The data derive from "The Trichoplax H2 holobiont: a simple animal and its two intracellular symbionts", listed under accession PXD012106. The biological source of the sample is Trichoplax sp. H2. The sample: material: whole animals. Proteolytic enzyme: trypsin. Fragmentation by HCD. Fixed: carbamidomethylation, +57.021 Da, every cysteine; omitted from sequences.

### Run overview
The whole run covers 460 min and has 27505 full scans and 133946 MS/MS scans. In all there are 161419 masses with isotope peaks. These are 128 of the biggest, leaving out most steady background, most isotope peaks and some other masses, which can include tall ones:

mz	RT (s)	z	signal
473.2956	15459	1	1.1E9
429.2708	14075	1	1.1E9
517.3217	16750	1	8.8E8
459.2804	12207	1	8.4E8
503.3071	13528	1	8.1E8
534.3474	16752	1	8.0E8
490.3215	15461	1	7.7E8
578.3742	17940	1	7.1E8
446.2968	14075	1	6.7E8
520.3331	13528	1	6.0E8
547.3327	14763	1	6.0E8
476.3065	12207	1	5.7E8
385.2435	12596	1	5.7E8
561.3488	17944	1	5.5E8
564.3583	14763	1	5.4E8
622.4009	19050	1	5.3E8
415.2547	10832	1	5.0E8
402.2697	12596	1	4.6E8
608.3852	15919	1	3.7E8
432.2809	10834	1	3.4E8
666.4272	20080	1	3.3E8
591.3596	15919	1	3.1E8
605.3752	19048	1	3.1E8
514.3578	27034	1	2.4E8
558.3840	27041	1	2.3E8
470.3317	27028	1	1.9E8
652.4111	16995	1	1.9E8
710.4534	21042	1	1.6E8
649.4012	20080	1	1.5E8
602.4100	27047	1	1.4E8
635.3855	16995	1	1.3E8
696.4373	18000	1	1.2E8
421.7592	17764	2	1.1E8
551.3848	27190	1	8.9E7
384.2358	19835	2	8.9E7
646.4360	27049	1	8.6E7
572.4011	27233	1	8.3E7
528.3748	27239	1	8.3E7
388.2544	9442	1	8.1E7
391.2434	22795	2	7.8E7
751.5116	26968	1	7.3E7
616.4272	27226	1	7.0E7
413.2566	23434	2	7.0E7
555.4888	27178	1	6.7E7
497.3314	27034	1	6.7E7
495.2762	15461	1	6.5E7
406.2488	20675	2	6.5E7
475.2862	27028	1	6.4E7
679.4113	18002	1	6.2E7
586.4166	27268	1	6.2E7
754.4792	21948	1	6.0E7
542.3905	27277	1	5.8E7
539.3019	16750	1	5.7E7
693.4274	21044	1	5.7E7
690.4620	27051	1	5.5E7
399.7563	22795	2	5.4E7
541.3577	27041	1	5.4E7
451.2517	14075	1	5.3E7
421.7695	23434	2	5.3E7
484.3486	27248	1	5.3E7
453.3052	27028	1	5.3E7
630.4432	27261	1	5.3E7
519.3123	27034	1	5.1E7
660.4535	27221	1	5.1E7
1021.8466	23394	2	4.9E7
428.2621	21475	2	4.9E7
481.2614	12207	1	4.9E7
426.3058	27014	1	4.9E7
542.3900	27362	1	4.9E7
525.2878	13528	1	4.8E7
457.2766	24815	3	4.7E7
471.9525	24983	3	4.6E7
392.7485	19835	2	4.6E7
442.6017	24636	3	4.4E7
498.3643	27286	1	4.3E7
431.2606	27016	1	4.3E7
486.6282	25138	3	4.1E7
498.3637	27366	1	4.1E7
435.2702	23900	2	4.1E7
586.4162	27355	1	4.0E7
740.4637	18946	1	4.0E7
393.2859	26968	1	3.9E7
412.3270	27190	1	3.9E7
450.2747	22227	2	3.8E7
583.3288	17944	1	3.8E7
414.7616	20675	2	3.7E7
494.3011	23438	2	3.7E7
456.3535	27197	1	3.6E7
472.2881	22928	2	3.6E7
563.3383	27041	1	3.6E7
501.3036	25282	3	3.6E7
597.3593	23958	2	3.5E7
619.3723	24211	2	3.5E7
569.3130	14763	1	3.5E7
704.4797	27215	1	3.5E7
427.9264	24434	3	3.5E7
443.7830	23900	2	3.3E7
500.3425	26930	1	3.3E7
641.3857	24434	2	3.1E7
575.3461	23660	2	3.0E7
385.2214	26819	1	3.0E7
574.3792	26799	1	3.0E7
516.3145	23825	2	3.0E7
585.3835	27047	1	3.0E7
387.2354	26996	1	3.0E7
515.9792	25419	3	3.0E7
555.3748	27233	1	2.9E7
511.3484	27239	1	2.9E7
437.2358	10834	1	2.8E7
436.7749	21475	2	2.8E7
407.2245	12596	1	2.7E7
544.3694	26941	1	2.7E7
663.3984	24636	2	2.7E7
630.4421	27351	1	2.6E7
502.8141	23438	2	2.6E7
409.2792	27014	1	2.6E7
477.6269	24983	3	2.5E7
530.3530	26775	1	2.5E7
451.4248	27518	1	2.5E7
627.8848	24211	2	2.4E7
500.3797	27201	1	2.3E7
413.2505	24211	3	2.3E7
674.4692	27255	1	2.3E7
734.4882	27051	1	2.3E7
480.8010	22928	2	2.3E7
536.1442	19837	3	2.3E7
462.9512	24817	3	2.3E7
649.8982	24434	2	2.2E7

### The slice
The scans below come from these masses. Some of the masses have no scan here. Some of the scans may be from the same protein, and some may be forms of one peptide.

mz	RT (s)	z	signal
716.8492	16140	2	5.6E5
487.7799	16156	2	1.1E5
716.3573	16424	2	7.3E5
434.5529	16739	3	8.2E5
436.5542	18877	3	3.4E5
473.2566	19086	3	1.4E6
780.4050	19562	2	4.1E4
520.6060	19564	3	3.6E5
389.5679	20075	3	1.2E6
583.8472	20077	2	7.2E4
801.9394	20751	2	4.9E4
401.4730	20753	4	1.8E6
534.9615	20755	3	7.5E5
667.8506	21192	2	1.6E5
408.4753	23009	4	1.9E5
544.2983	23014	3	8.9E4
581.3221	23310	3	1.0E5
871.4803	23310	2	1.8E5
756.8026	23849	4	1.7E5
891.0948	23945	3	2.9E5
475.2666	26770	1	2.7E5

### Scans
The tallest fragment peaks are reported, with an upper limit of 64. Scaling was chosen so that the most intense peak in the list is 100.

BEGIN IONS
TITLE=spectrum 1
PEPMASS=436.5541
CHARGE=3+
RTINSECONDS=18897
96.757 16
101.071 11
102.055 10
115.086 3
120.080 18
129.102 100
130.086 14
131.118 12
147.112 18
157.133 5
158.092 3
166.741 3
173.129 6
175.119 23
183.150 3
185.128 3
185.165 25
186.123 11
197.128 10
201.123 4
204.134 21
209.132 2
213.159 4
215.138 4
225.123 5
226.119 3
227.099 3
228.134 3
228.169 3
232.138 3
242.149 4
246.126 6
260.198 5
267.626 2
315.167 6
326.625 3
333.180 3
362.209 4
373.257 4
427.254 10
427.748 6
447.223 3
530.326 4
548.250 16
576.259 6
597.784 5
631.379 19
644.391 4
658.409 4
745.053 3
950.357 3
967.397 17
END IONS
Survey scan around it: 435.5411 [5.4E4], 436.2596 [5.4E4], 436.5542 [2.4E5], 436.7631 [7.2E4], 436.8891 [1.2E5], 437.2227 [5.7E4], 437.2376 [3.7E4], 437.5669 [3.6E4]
Assignment: IVKDFEENEGK
Est. probability: 99%
Protein: Choline/carnitine acyltransferase domain-containing protein (TRIADDRAFT_50581, B3S2C0, Trichoplax adhaerens)
Fragment ions:
102.055 → imm(E)
120.080 → imm(F)
129.102 → y1-H2O
130.086 → y1-NH3
147.112 → y1
185.165 → a2
186.123 → y2-H2O
204.134 → y2
213.159 → b2
315.167 → y3-H2O
333.180 → y3
447.223 → y4
548.250 → y9++
576.259 → y5
597.784 → y10++
967.397 → y8

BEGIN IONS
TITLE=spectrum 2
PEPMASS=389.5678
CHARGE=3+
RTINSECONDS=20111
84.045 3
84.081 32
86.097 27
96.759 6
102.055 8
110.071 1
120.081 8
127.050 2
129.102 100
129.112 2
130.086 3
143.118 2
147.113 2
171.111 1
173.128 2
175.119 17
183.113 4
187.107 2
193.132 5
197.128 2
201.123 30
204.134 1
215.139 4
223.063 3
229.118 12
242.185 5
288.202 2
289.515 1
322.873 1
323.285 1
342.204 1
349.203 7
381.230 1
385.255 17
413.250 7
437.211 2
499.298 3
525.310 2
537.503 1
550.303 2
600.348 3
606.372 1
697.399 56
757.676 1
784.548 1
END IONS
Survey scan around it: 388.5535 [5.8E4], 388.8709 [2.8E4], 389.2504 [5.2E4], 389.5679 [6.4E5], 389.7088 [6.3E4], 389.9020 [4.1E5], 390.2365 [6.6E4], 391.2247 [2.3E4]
Assignment: VELKPTNPIR
Est. probability: 99%
Protein: 14-3-3 protein epsilon (TRIADDRAFT_63383, B3S6H3, Trichoplax adhaerens)
Fragment ions:
84.045 → imm(E-H2O)
84.081 → imm(K-NH3)
86.097 → imm(L/I)
102.055 → imm(E)
129.112 → imm(R)
175.119 → y1
193.132 → y3++
201.123 → a2
229.118 → b2
242.185 → int. LK
288.202 → y2
342.204 → b3
349.203 → y6++
385.255 → y3
413.250 → y7++
499.298 → y4
525.310 → y9-H2O++
600.348 → y5
697.399 → y6

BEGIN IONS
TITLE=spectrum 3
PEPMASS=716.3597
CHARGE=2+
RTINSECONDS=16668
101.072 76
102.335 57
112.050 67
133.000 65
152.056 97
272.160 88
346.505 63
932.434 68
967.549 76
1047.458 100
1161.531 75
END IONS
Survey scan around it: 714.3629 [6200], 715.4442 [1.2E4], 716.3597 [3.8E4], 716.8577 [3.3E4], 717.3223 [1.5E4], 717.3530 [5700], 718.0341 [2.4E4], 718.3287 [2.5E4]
Assignment: VATLDNGLNTEER
Est. probability: 90%
Protein: 14-3-3 protein epsilon (TRIADDRAFT_63383, B3S6H3, Trichoplax adhaerens)
Fragment ions:
272.160 → b3
932.434 → y8
1047.458 → y9

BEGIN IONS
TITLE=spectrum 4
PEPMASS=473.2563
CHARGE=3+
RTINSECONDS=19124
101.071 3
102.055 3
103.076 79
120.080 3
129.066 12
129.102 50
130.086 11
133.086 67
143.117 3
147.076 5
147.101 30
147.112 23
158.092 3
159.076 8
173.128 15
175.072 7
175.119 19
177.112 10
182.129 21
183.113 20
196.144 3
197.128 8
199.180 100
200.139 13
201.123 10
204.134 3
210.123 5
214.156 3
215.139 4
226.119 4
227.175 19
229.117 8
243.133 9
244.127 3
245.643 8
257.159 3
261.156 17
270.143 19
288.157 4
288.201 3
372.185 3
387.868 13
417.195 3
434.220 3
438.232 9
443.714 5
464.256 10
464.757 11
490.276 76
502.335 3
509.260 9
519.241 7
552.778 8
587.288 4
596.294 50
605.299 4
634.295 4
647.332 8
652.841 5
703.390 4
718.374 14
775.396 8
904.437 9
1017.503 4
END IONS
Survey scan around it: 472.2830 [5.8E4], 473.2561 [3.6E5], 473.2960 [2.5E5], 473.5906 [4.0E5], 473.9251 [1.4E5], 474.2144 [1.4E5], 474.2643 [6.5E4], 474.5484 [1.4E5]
Assignment: IISSLEQKEENK
Est. probability: 99%
Protein: 14-3-3 protein epsilon (TRIADDRAFT_63383, B3S6H3, Trichoplax adhaerens)
Fragment ions:
101.071 → imm(Q)
102.055 → imm(E)
129.102 → y1-H2O
130.086 → y1-NH3
147.112 → y1
199.180 → a2
227.175 → b2
244.127 → y2-NH3
261.156 → y2
270.143 → int. ISS-H2O
288.157 → int. ISS
372.185 → y3-H2O
417.195 → int. SSLE
443.714 → y7-H2O++
509.260 → y8++
519.241 → y4
552.778 → y9++
587.288 → y10-H2O++
596.294 → y10++
647.332 → y5
652.841 → y11++
775.396 → y6
904.437 → y7

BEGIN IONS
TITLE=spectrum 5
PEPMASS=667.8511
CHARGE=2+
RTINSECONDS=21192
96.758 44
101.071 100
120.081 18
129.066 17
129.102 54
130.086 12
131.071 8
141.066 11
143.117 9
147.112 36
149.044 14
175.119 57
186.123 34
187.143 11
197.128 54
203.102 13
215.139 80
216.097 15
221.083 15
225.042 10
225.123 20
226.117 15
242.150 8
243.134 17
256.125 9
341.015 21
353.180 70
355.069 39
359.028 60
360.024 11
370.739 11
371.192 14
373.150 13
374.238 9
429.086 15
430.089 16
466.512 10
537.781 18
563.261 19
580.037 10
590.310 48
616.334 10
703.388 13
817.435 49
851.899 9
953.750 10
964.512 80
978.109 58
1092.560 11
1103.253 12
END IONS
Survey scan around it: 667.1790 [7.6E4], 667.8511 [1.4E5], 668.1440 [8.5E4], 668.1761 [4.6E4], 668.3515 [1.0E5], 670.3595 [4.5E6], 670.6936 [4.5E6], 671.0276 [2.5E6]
Assignment: ELQFNLSENLK
Est. probability: 99%
Protein: Choline/carnitine acyltransferase domain-containing protein (TRIADDRAFT_50581, B3S2C0, Trichoplax adhaerens)
Fragment ions:
101.071 → imm(Q)
120.081 → imm(F)
129.102 → y1-H2O
130.086 → y1-NH3
147.112 → y1
215.139 → a2
225.123 → b2-H2O
243.134 → b2
353.180 → b3-H2O
371.192 → b3
374.238 → y3
537.781 → y9-H2O++
590.310 → y5
703.388 → y6
817.435 → y7
964.512 → y8
1092.560 → y9

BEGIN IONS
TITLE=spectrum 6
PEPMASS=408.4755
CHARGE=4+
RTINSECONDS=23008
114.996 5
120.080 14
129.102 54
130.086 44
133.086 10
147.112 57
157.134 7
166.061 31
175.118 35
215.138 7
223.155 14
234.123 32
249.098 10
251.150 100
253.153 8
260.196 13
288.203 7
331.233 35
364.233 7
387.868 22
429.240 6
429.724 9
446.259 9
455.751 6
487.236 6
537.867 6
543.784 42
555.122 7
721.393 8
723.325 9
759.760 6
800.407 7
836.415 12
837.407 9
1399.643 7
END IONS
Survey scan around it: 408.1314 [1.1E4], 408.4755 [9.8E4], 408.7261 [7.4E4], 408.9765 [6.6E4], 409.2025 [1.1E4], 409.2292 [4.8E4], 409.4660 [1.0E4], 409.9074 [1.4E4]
Assignment: LHIEVEHLDVDAIK
Est. probability: 99%
Protein: Selenoprotein O (TRIADDRAFT_21587, B3RPL3, Trichoplax adhaerens)
Fragment ions:
129.102 → y1-H2O
130.086 → y1-NH3
147.112 → y1
223.155 → a2
251.150 → b2
260.196 → y2
331.233 → y3
364.233 → b3
429.240 → y4-NH3
429.724 → b7++
446.259 → y4
455.751 → y8++
543.784 → b9++
721.393 → b6

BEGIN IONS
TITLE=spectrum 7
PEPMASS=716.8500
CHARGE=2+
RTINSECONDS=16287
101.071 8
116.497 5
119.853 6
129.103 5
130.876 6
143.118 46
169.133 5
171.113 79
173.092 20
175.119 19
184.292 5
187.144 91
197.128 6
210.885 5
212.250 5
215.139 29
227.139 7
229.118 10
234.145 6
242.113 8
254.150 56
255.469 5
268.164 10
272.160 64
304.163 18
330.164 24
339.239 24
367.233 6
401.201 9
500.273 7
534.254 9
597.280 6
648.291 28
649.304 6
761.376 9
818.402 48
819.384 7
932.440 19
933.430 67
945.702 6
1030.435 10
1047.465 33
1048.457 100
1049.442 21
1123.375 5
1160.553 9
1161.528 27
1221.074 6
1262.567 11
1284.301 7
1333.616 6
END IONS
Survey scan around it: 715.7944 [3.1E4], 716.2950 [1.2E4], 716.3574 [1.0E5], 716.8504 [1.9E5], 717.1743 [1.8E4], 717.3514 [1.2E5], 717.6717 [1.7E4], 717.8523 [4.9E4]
Compared with scan 3, this peptide measures about 0.98 Da heavier. Shared peaks include scan 3's b3. Shifted by that mass: that scan's y8 to 933.430, y9 to 1048.457.
Assignment: VATLDN(deam)GLNTEER
Est. probability: 98%
Protein: 14-3-3 protein epsilon (TRIADDRAFT_63383, B3S6H3, Trichoplax adhaerens)
Fragment ions:
143.118 → a2
171.113 → b2
173.092 → int. AT
175.119 → y1
187.144 → int. TL-CO
197.128 → int. TL-H2O
215.139 → int. TL
229.118 → int. LD
254.150 → b3-H2O
272.160 → b3
304.163 → y2
330.164 → int. TLD
367.233 → b4-H2O
401.201 → int. ATLD
500.273 → b5
534.254 → y4
597.280 → b6-H2O
648.291 → y5
761.376 → y6
818.402 → y7
933.430 → y8
1030.435 → y9-H2O
1048.457 → y9
1161.528 → y10
1262.567 → y11
1333.616 → y12

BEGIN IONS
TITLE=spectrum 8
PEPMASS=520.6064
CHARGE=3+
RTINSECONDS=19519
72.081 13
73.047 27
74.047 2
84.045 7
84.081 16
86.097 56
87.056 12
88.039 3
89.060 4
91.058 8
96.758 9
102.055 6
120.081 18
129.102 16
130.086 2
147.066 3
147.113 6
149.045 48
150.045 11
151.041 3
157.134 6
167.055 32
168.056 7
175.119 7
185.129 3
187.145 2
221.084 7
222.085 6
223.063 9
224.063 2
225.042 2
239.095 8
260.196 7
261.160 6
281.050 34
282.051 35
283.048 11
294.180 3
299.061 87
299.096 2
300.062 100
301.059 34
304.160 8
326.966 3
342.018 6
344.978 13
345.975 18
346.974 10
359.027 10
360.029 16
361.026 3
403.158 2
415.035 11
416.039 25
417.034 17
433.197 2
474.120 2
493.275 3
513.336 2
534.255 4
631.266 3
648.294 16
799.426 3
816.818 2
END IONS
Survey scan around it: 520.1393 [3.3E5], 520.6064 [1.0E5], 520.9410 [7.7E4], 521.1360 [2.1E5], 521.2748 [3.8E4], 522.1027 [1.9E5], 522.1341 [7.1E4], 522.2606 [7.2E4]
Against scan 7, the neutral mass is about 127.11 Da heavier. Recurring here: that scan's y1, y2, y4 and y5.
Assignment: KVATLDNGLNTEER
Est. probability: 90%
Protein: 14-3-3 protein epsilon (TRIADDRAFT_63383, B3S6H3, Trichoplax adhaerens)
Fragment ions:
72.081 → imm(V)
84.045 → imm(E-H2O)
84.081 → imm(K-NH3)
86.097 → imm(L/I)
87.056 → imm(N)
88.039 → imm(D)
102.055 → imm(E)
175.119 → y1
304.160 → y2
433.197 → y3
513.336 → b5
534.255 → y4
631.266 → y5-NH3
648.294 → y5
799.426 → b8

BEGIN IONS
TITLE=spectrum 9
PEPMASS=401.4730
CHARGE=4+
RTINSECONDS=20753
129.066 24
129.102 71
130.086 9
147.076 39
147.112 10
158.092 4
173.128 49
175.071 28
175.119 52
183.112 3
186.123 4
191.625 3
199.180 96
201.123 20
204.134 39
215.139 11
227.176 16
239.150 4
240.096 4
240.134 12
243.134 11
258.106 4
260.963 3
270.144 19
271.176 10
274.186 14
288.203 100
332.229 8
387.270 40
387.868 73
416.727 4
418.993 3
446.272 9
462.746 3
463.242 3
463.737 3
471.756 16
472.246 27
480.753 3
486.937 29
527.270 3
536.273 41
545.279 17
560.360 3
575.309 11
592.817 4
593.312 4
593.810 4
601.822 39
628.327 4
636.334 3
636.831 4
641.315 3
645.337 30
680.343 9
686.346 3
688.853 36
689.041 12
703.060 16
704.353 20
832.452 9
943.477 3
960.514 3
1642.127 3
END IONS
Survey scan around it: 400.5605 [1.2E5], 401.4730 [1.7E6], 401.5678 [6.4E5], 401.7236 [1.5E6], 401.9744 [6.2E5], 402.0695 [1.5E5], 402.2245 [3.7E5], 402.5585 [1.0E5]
Against scan 4, the neutral mass is about 185.12 Da heavier. Shared peaks include that scan's b2 and y1. Shifted by that mass, divided by the ion's charge: that scan's y2 to 446.272 (y4 here), y4 to 704.353 (y6 here), y5 to 832.452 (y7 here), y6 to 960.514 (y8 here), y8++ to 601.822 (y10++ here).
Assignment: IISSLEQKEENKGK
Est. probability: 99%
Protein: 14-3-3 protein epsilon (TRIADDRAFT_63383, B3S6H3, Trichoplax adhaerens)
Fragment ions:
129.102 → y1-H2O
130.086 → y1-NH3
147.076 → int. SS-CO
147.112 → y1
173.128 → int. IS-CO
175.071 → int. SS
183.112 → int. IS-H2O
186.123 → y2-H2O
199.180 → a2
201.123 → int. IS
204.134 → y2
215.139 → int. LE-CO
227.176 → b2
240.096 → int. EQ-H2O
243.134 → int. LE
258.106 → int. EQ
332.229 → y3
416.727 → y7++
446.272 → y4
471.756 → y8-H2O++
472.246 → y8-NH3++
480.753 → y8++
536.273 → y9-H2O++
545.279 → y9++
575.309 → y5
592.817 → y10-H2O++
593.312 → y10-NH3++
593.810 → y10-NH3++ 13C
601.822 → y10++
636.334 → b11++
636.831 → y11-NH3++
645.337 → y11++
680.343 → y12-NH3++
686.346 → y6-H2O
688.853 → y12++
704.353 → y6
832.452 → y7
943.477 → y8-NH3
960.514 → y8

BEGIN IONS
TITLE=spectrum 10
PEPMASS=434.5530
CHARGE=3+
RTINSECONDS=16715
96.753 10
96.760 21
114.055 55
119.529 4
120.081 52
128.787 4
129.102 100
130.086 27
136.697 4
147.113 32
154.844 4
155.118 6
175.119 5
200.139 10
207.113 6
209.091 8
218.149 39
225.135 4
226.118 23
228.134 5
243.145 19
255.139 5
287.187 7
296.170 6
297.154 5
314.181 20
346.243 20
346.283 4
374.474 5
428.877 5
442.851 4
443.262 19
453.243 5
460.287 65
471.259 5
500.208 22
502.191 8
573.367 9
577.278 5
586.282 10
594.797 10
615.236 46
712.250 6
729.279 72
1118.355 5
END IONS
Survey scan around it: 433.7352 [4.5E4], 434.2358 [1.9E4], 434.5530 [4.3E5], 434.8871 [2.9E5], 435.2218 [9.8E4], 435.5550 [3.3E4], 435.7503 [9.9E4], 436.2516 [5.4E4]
Assignment: (ac)-ADRDDNINKAK
Est. probability: 99%
Protein: 14-3-3 protein epsilon (TRIADDRAFT_63383, B3S6H3, Trichoplax adhaerens)
Fragment ions:
114.055 → b1
129.102 → y1-H2O
130.086 → y1-NH3
147.113 → y1
200.139 → y2-H2O
218.149 → y2
228.134 → int. NI
243.145 → int. NK
287.187 → y5++
314.181 → int. NKA
346.243 → y3
428.877 → precursor-NH3+++
443.262 → y4-NH3
460.287 → y4
500.208 → b4
502.191 → int. DRDD
573.367 → y5
586.282 → y10-NH3++
594.797 → y10++
615.236 → b5
712.250 → b6-NH3
729.279 → b6

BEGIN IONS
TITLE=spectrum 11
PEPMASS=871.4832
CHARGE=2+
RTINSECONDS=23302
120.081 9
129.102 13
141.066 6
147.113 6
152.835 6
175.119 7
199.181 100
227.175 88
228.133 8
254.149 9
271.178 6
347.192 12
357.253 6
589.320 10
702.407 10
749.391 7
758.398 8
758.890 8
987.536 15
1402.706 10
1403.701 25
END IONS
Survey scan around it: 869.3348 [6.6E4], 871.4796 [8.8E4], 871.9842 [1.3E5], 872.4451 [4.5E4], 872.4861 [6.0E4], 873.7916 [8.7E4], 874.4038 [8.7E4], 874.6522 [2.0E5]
Assignment: LLIGTQEGDILELAEK
Est. probability: 90%
Protein: Echinoderm microtubule-associated protein-like 6 (TRIADDRAFT_51163, B3SCP1, Trichoplax adhaerens)
Fragment ions:
129.102 → y1-H2O
147.113 → y1
199.181 → a2
227.175 → b2
347.192 → y3
589.320 → y5
702.407 → y6
749.391 → y14-H2O++
758.398 → y14++
987.536 → y9
1402.706 → y13

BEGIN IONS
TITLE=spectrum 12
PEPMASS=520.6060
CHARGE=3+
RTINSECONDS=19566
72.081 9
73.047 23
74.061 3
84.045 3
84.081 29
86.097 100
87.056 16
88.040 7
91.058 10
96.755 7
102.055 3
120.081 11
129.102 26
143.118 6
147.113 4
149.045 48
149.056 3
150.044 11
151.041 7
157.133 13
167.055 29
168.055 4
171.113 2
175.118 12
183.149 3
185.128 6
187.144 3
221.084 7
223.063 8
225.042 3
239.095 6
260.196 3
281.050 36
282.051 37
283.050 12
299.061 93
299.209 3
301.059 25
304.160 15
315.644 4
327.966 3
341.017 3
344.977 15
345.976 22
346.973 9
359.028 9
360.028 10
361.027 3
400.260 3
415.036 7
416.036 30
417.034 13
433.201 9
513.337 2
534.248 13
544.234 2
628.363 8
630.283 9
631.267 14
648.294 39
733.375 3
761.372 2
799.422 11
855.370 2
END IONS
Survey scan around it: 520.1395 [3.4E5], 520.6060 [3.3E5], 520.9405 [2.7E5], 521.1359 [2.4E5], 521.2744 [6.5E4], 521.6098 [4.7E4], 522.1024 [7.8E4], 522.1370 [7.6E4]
Same precursor as scan 8. Shared peaks include that scan's b5, b8, y1, y2, y3, y4 and y5.
Assignment: KVATLDNGLNTEER
Est. probability: 99%
Protein: 14-3-3 protein epsilon (TRIADDRAFT_63383, B3S6H3, Trichoplax adhaerens)
Fragment ions:
72.081 → imm(V)
74.061 → imm(T)
84.045 → imm(E-H2O)
84.081 → imm(K-NH3)
86.097 → imm(L/I)
87.056 → imm(N)
88.040 → imm(D)
102.055 → imm(E)
175.118 → y1
299.209 → b3
304.160 → y2
315.644 → y5-H2O++
433.201 → y3
513.337 → b5
534.248 → y4
628.363 → b6
630.283 → y5-H2O
631.267 → y5-NH3
648.294 → y5
761.372 → y6
799.422 → b8

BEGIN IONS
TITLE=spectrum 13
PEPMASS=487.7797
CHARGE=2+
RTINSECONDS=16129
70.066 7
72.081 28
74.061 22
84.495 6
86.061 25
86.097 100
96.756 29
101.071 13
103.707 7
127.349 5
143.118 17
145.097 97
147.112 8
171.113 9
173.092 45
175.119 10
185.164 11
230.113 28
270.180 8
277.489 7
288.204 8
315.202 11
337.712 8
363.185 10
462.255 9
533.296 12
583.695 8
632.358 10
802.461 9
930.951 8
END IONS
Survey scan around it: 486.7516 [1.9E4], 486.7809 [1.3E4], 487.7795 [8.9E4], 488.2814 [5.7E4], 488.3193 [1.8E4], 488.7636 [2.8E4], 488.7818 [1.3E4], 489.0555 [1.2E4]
Assignment: TAGIVAVTDK
Est. probability: 99%
Protein: Uncharacterized protein (TRIADDRAFT_53531, B3RPG6, Trichoplax adhaerens)
Fragment ions:
72.081 → imm(V)
74.061 → a1
86.097 → imm(L/I)
143.118 → int. GI-CO
145.097 → a2
147.112 → y1
171.113 → int. GI
173.092 → b2
230.113 → b3
270.180 → int. GIV
363.185 → y3
462.255 → y4
533.296 → y5
632.358 → y6
802.461 → y8

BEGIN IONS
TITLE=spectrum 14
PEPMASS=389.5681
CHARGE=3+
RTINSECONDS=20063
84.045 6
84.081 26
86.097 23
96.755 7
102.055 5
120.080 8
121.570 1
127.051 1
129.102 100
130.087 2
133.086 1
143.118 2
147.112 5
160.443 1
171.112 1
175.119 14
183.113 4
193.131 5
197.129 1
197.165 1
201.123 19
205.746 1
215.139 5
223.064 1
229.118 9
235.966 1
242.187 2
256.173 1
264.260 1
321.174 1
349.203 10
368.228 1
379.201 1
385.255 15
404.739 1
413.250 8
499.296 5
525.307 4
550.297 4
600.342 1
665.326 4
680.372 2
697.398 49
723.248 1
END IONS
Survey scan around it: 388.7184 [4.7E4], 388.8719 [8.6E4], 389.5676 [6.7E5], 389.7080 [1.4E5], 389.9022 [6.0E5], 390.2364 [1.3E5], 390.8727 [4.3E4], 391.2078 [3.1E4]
Same precursor as scan 2. Recurring here: that scan's y1, y3, y3++, y4, y5, y6, y6++ and y7++.
Assignment: VELKPTNPIR
Est. probability: 99%
Protein: 14-3-3 protein epsilon (TRIADDRAFT_63383, B3S6H3, Trichoplax adhaerens)
Fragment ions:
84.045 → imm(E-H2O)
84.081 → imm(K-NH3)
86.097 → imm(L/I)
102.055 → imm(E)
175.119 → y1
193.131 → y3++
201.123 → a2
229.118 → b2
242.187 → int. LK
349.203 → y6++
368.228 → y3-NH3
385.255 → y3
404.739 → y7-NH3++
413.250 → y7++
499.296 → y4
525.307 → y9-H2O++
600.342 → y5
680.372 → y6-NH3
697.398 → y6

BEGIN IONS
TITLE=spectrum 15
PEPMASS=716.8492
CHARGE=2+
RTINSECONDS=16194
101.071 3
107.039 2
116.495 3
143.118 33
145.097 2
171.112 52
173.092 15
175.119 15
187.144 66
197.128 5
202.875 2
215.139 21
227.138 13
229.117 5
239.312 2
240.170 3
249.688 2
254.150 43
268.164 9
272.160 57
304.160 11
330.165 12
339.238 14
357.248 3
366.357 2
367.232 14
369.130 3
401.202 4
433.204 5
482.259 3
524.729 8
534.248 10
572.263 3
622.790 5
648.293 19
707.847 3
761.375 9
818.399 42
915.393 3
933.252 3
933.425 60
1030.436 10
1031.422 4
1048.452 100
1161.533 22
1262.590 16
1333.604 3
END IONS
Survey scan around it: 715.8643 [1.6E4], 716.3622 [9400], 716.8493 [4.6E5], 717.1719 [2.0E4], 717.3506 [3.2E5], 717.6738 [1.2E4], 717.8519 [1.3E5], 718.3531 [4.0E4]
The same precursor as scan 7, but 2 min earlier. The peaks in common include that scan's y4, y5, y6, y7, y8, y9, y10 and y11.
Assignment: VATLDN(deam)GLNTEER
Est. probability: 99%
Protein: 14-3-3 protein epsilon (TRIADDRAFT_63383, B3S6H3, Trichoplax adhaerens)
Fragment ions:
143.118 → a2
145.097 → int. AT-CO
171.112 → b2
173.092 → int. AT
175.119 → y1
187.144 → int. TL-CO
197.128 → int. TL-H2O
215.139 → int. TL
229.117 → int. LD
254.150 → b3-H2O
272.160 → b3
304.160 → y2
330.165 → int. TLD
367.232 → b4-H2O
401.202 → int. ATLD
433.204 → y3
482.259 → b5-H2O
524.729 → y9++
534.248 → y4
572.263 → y10-H2O++
622.790 → y11-H2O++
648.293 → y5
707.847 → precursor-H2O++
761.375 → y6
818.399 → y7
933.425 → y8
1030.436 → y9-H2O
1031.422 → y9-NH3
1048.452 → y9
1161.533 → y10
1262.590 → y11

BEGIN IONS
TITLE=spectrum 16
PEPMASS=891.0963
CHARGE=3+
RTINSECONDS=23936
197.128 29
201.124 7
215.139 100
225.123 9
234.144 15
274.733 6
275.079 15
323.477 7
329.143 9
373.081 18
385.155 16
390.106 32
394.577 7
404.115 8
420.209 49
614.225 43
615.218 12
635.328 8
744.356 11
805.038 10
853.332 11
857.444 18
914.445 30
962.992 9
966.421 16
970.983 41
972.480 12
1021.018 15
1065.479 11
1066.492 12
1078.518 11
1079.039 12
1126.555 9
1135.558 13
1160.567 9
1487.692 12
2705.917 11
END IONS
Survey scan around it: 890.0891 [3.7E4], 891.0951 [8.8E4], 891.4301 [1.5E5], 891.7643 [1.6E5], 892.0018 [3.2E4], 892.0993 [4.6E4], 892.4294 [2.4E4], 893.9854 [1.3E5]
Assignment: EICNDVLDLLNGHLVLCASDGESK
Est. probability: 90%
Protein: 14-3-3 protein epsilon (TRIADDRAFT_63383, B3S6H3, Trichoplax adhaerens)
Fragment ions:
215.139 → a2
225.123 → b2-H2O
234.144 → y2
275.079 → int. CN
329.143 → int. NDV
385.155 → b3-H2O
390.106 → int. CND
420.209 → y4
614.225 → b5-H2O
615.218 → b5-NH3
853.332 → y8
914.445 → y17++
966.421 → y9
970.983 → y18++
1065.479 → y10
1066.492 → y10 13C
1126.555 → b20++
1160.567 → y11-H2O

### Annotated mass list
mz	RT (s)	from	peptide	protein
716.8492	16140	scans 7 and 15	VATLDN(deam)GLNTEER	14-3-3 protein epsilon (B3S6H3)
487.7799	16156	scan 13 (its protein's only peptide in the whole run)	TAGIVAVTDK	Uncharacterized protein (B3RPG6) (rests on one peptide)
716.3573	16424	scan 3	VATLDNGLNTEER	14-3-3 protein epsilon (B3S6H3)
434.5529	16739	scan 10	(ac)-ADRDDNINKAK	14-3-3 protein epsilon (B3S6H3)
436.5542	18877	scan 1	IVKDFEENEGK	Choline/carnitine acyltransferase domain-containing protein (B3S2C0)
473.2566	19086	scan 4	IISSLEQKEENK	14-3-3 protein epsilon (B3S6H3)
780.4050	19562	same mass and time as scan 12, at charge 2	KVATLDNGLNTEER	14-3-3 protein epsilon (B3S6H3)
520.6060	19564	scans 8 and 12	KVATLDNGLNTEER	14-3-3 protein epsilon (B3S6H3)
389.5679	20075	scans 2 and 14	VELKPTNPIR	14-3-3 protein epsilon (B3S6H3)
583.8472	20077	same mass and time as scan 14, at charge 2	VELKPTNPIR	14-3-3 protein epsilon (B3S6H3)
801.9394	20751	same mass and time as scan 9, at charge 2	IISSLEQKEENKGK	14-3-3 protein epsilon (B3S6H3)
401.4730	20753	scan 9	IISSLEQKEENKGK	14-3-3 protein epsilon (B3S6H3)
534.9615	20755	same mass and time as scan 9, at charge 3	IISSLEQKEENKGK	14-3-3 protein epsilon (B3S6H3)
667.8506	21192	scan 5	ELQFNLSENLK	Choline/carnitine acyltransferase domain-containing protein (B3S2C0)
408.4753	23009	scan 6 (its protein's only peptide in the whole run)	LHIEVEHLDVDAIK	Selenoprotein O (B3RPL3) (rests on one peptide)
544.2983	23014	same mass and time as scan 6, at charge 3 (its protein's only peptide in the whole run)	LHIEVEHLDVDAIK	Selenoprotein O (B3RPL3) (rests on one peptide)
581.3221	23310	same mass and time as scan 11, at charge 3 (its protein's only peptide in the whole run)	LLIGTQEGDILELAEK	Echinoderm microtubule-associated protein-like 6 (B3SCP1) (rests on one peptide)
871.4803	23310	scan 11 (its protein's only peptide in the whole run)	LLIGTQEGDILELAEK	Echinoderm microtubule-associated protein-like 6 (B3SCP1) (rests on one peptide)
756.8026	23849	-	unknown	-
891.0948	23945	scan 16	EICNDVLDLLNGHLVLCASDGESK	14-3-3 protein epsilon (B3S6H3)
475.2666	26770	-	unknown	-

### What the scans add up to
- Scans 1 and 5: 2 peptides of Choline/carnitine acyltransferase domain-containing protein (TRIADDRAFT_50581, B3S2C0, Trichoplax adhaerens). These scans cover residues 41-51 and 304-314 of its 498 residues.
- Scans 2, 3, 4, 7, 8, 9, 10, 12, 14, 15 and 16: 7 peptides of 14-3-3 protein epsilon (TRIADDRAFT_63383, B3S6H3, Trichoplax adhaerens). These scans cover residues 2-12, 29-42, 62-75, 95-118 and 161-170 of its 256 residues.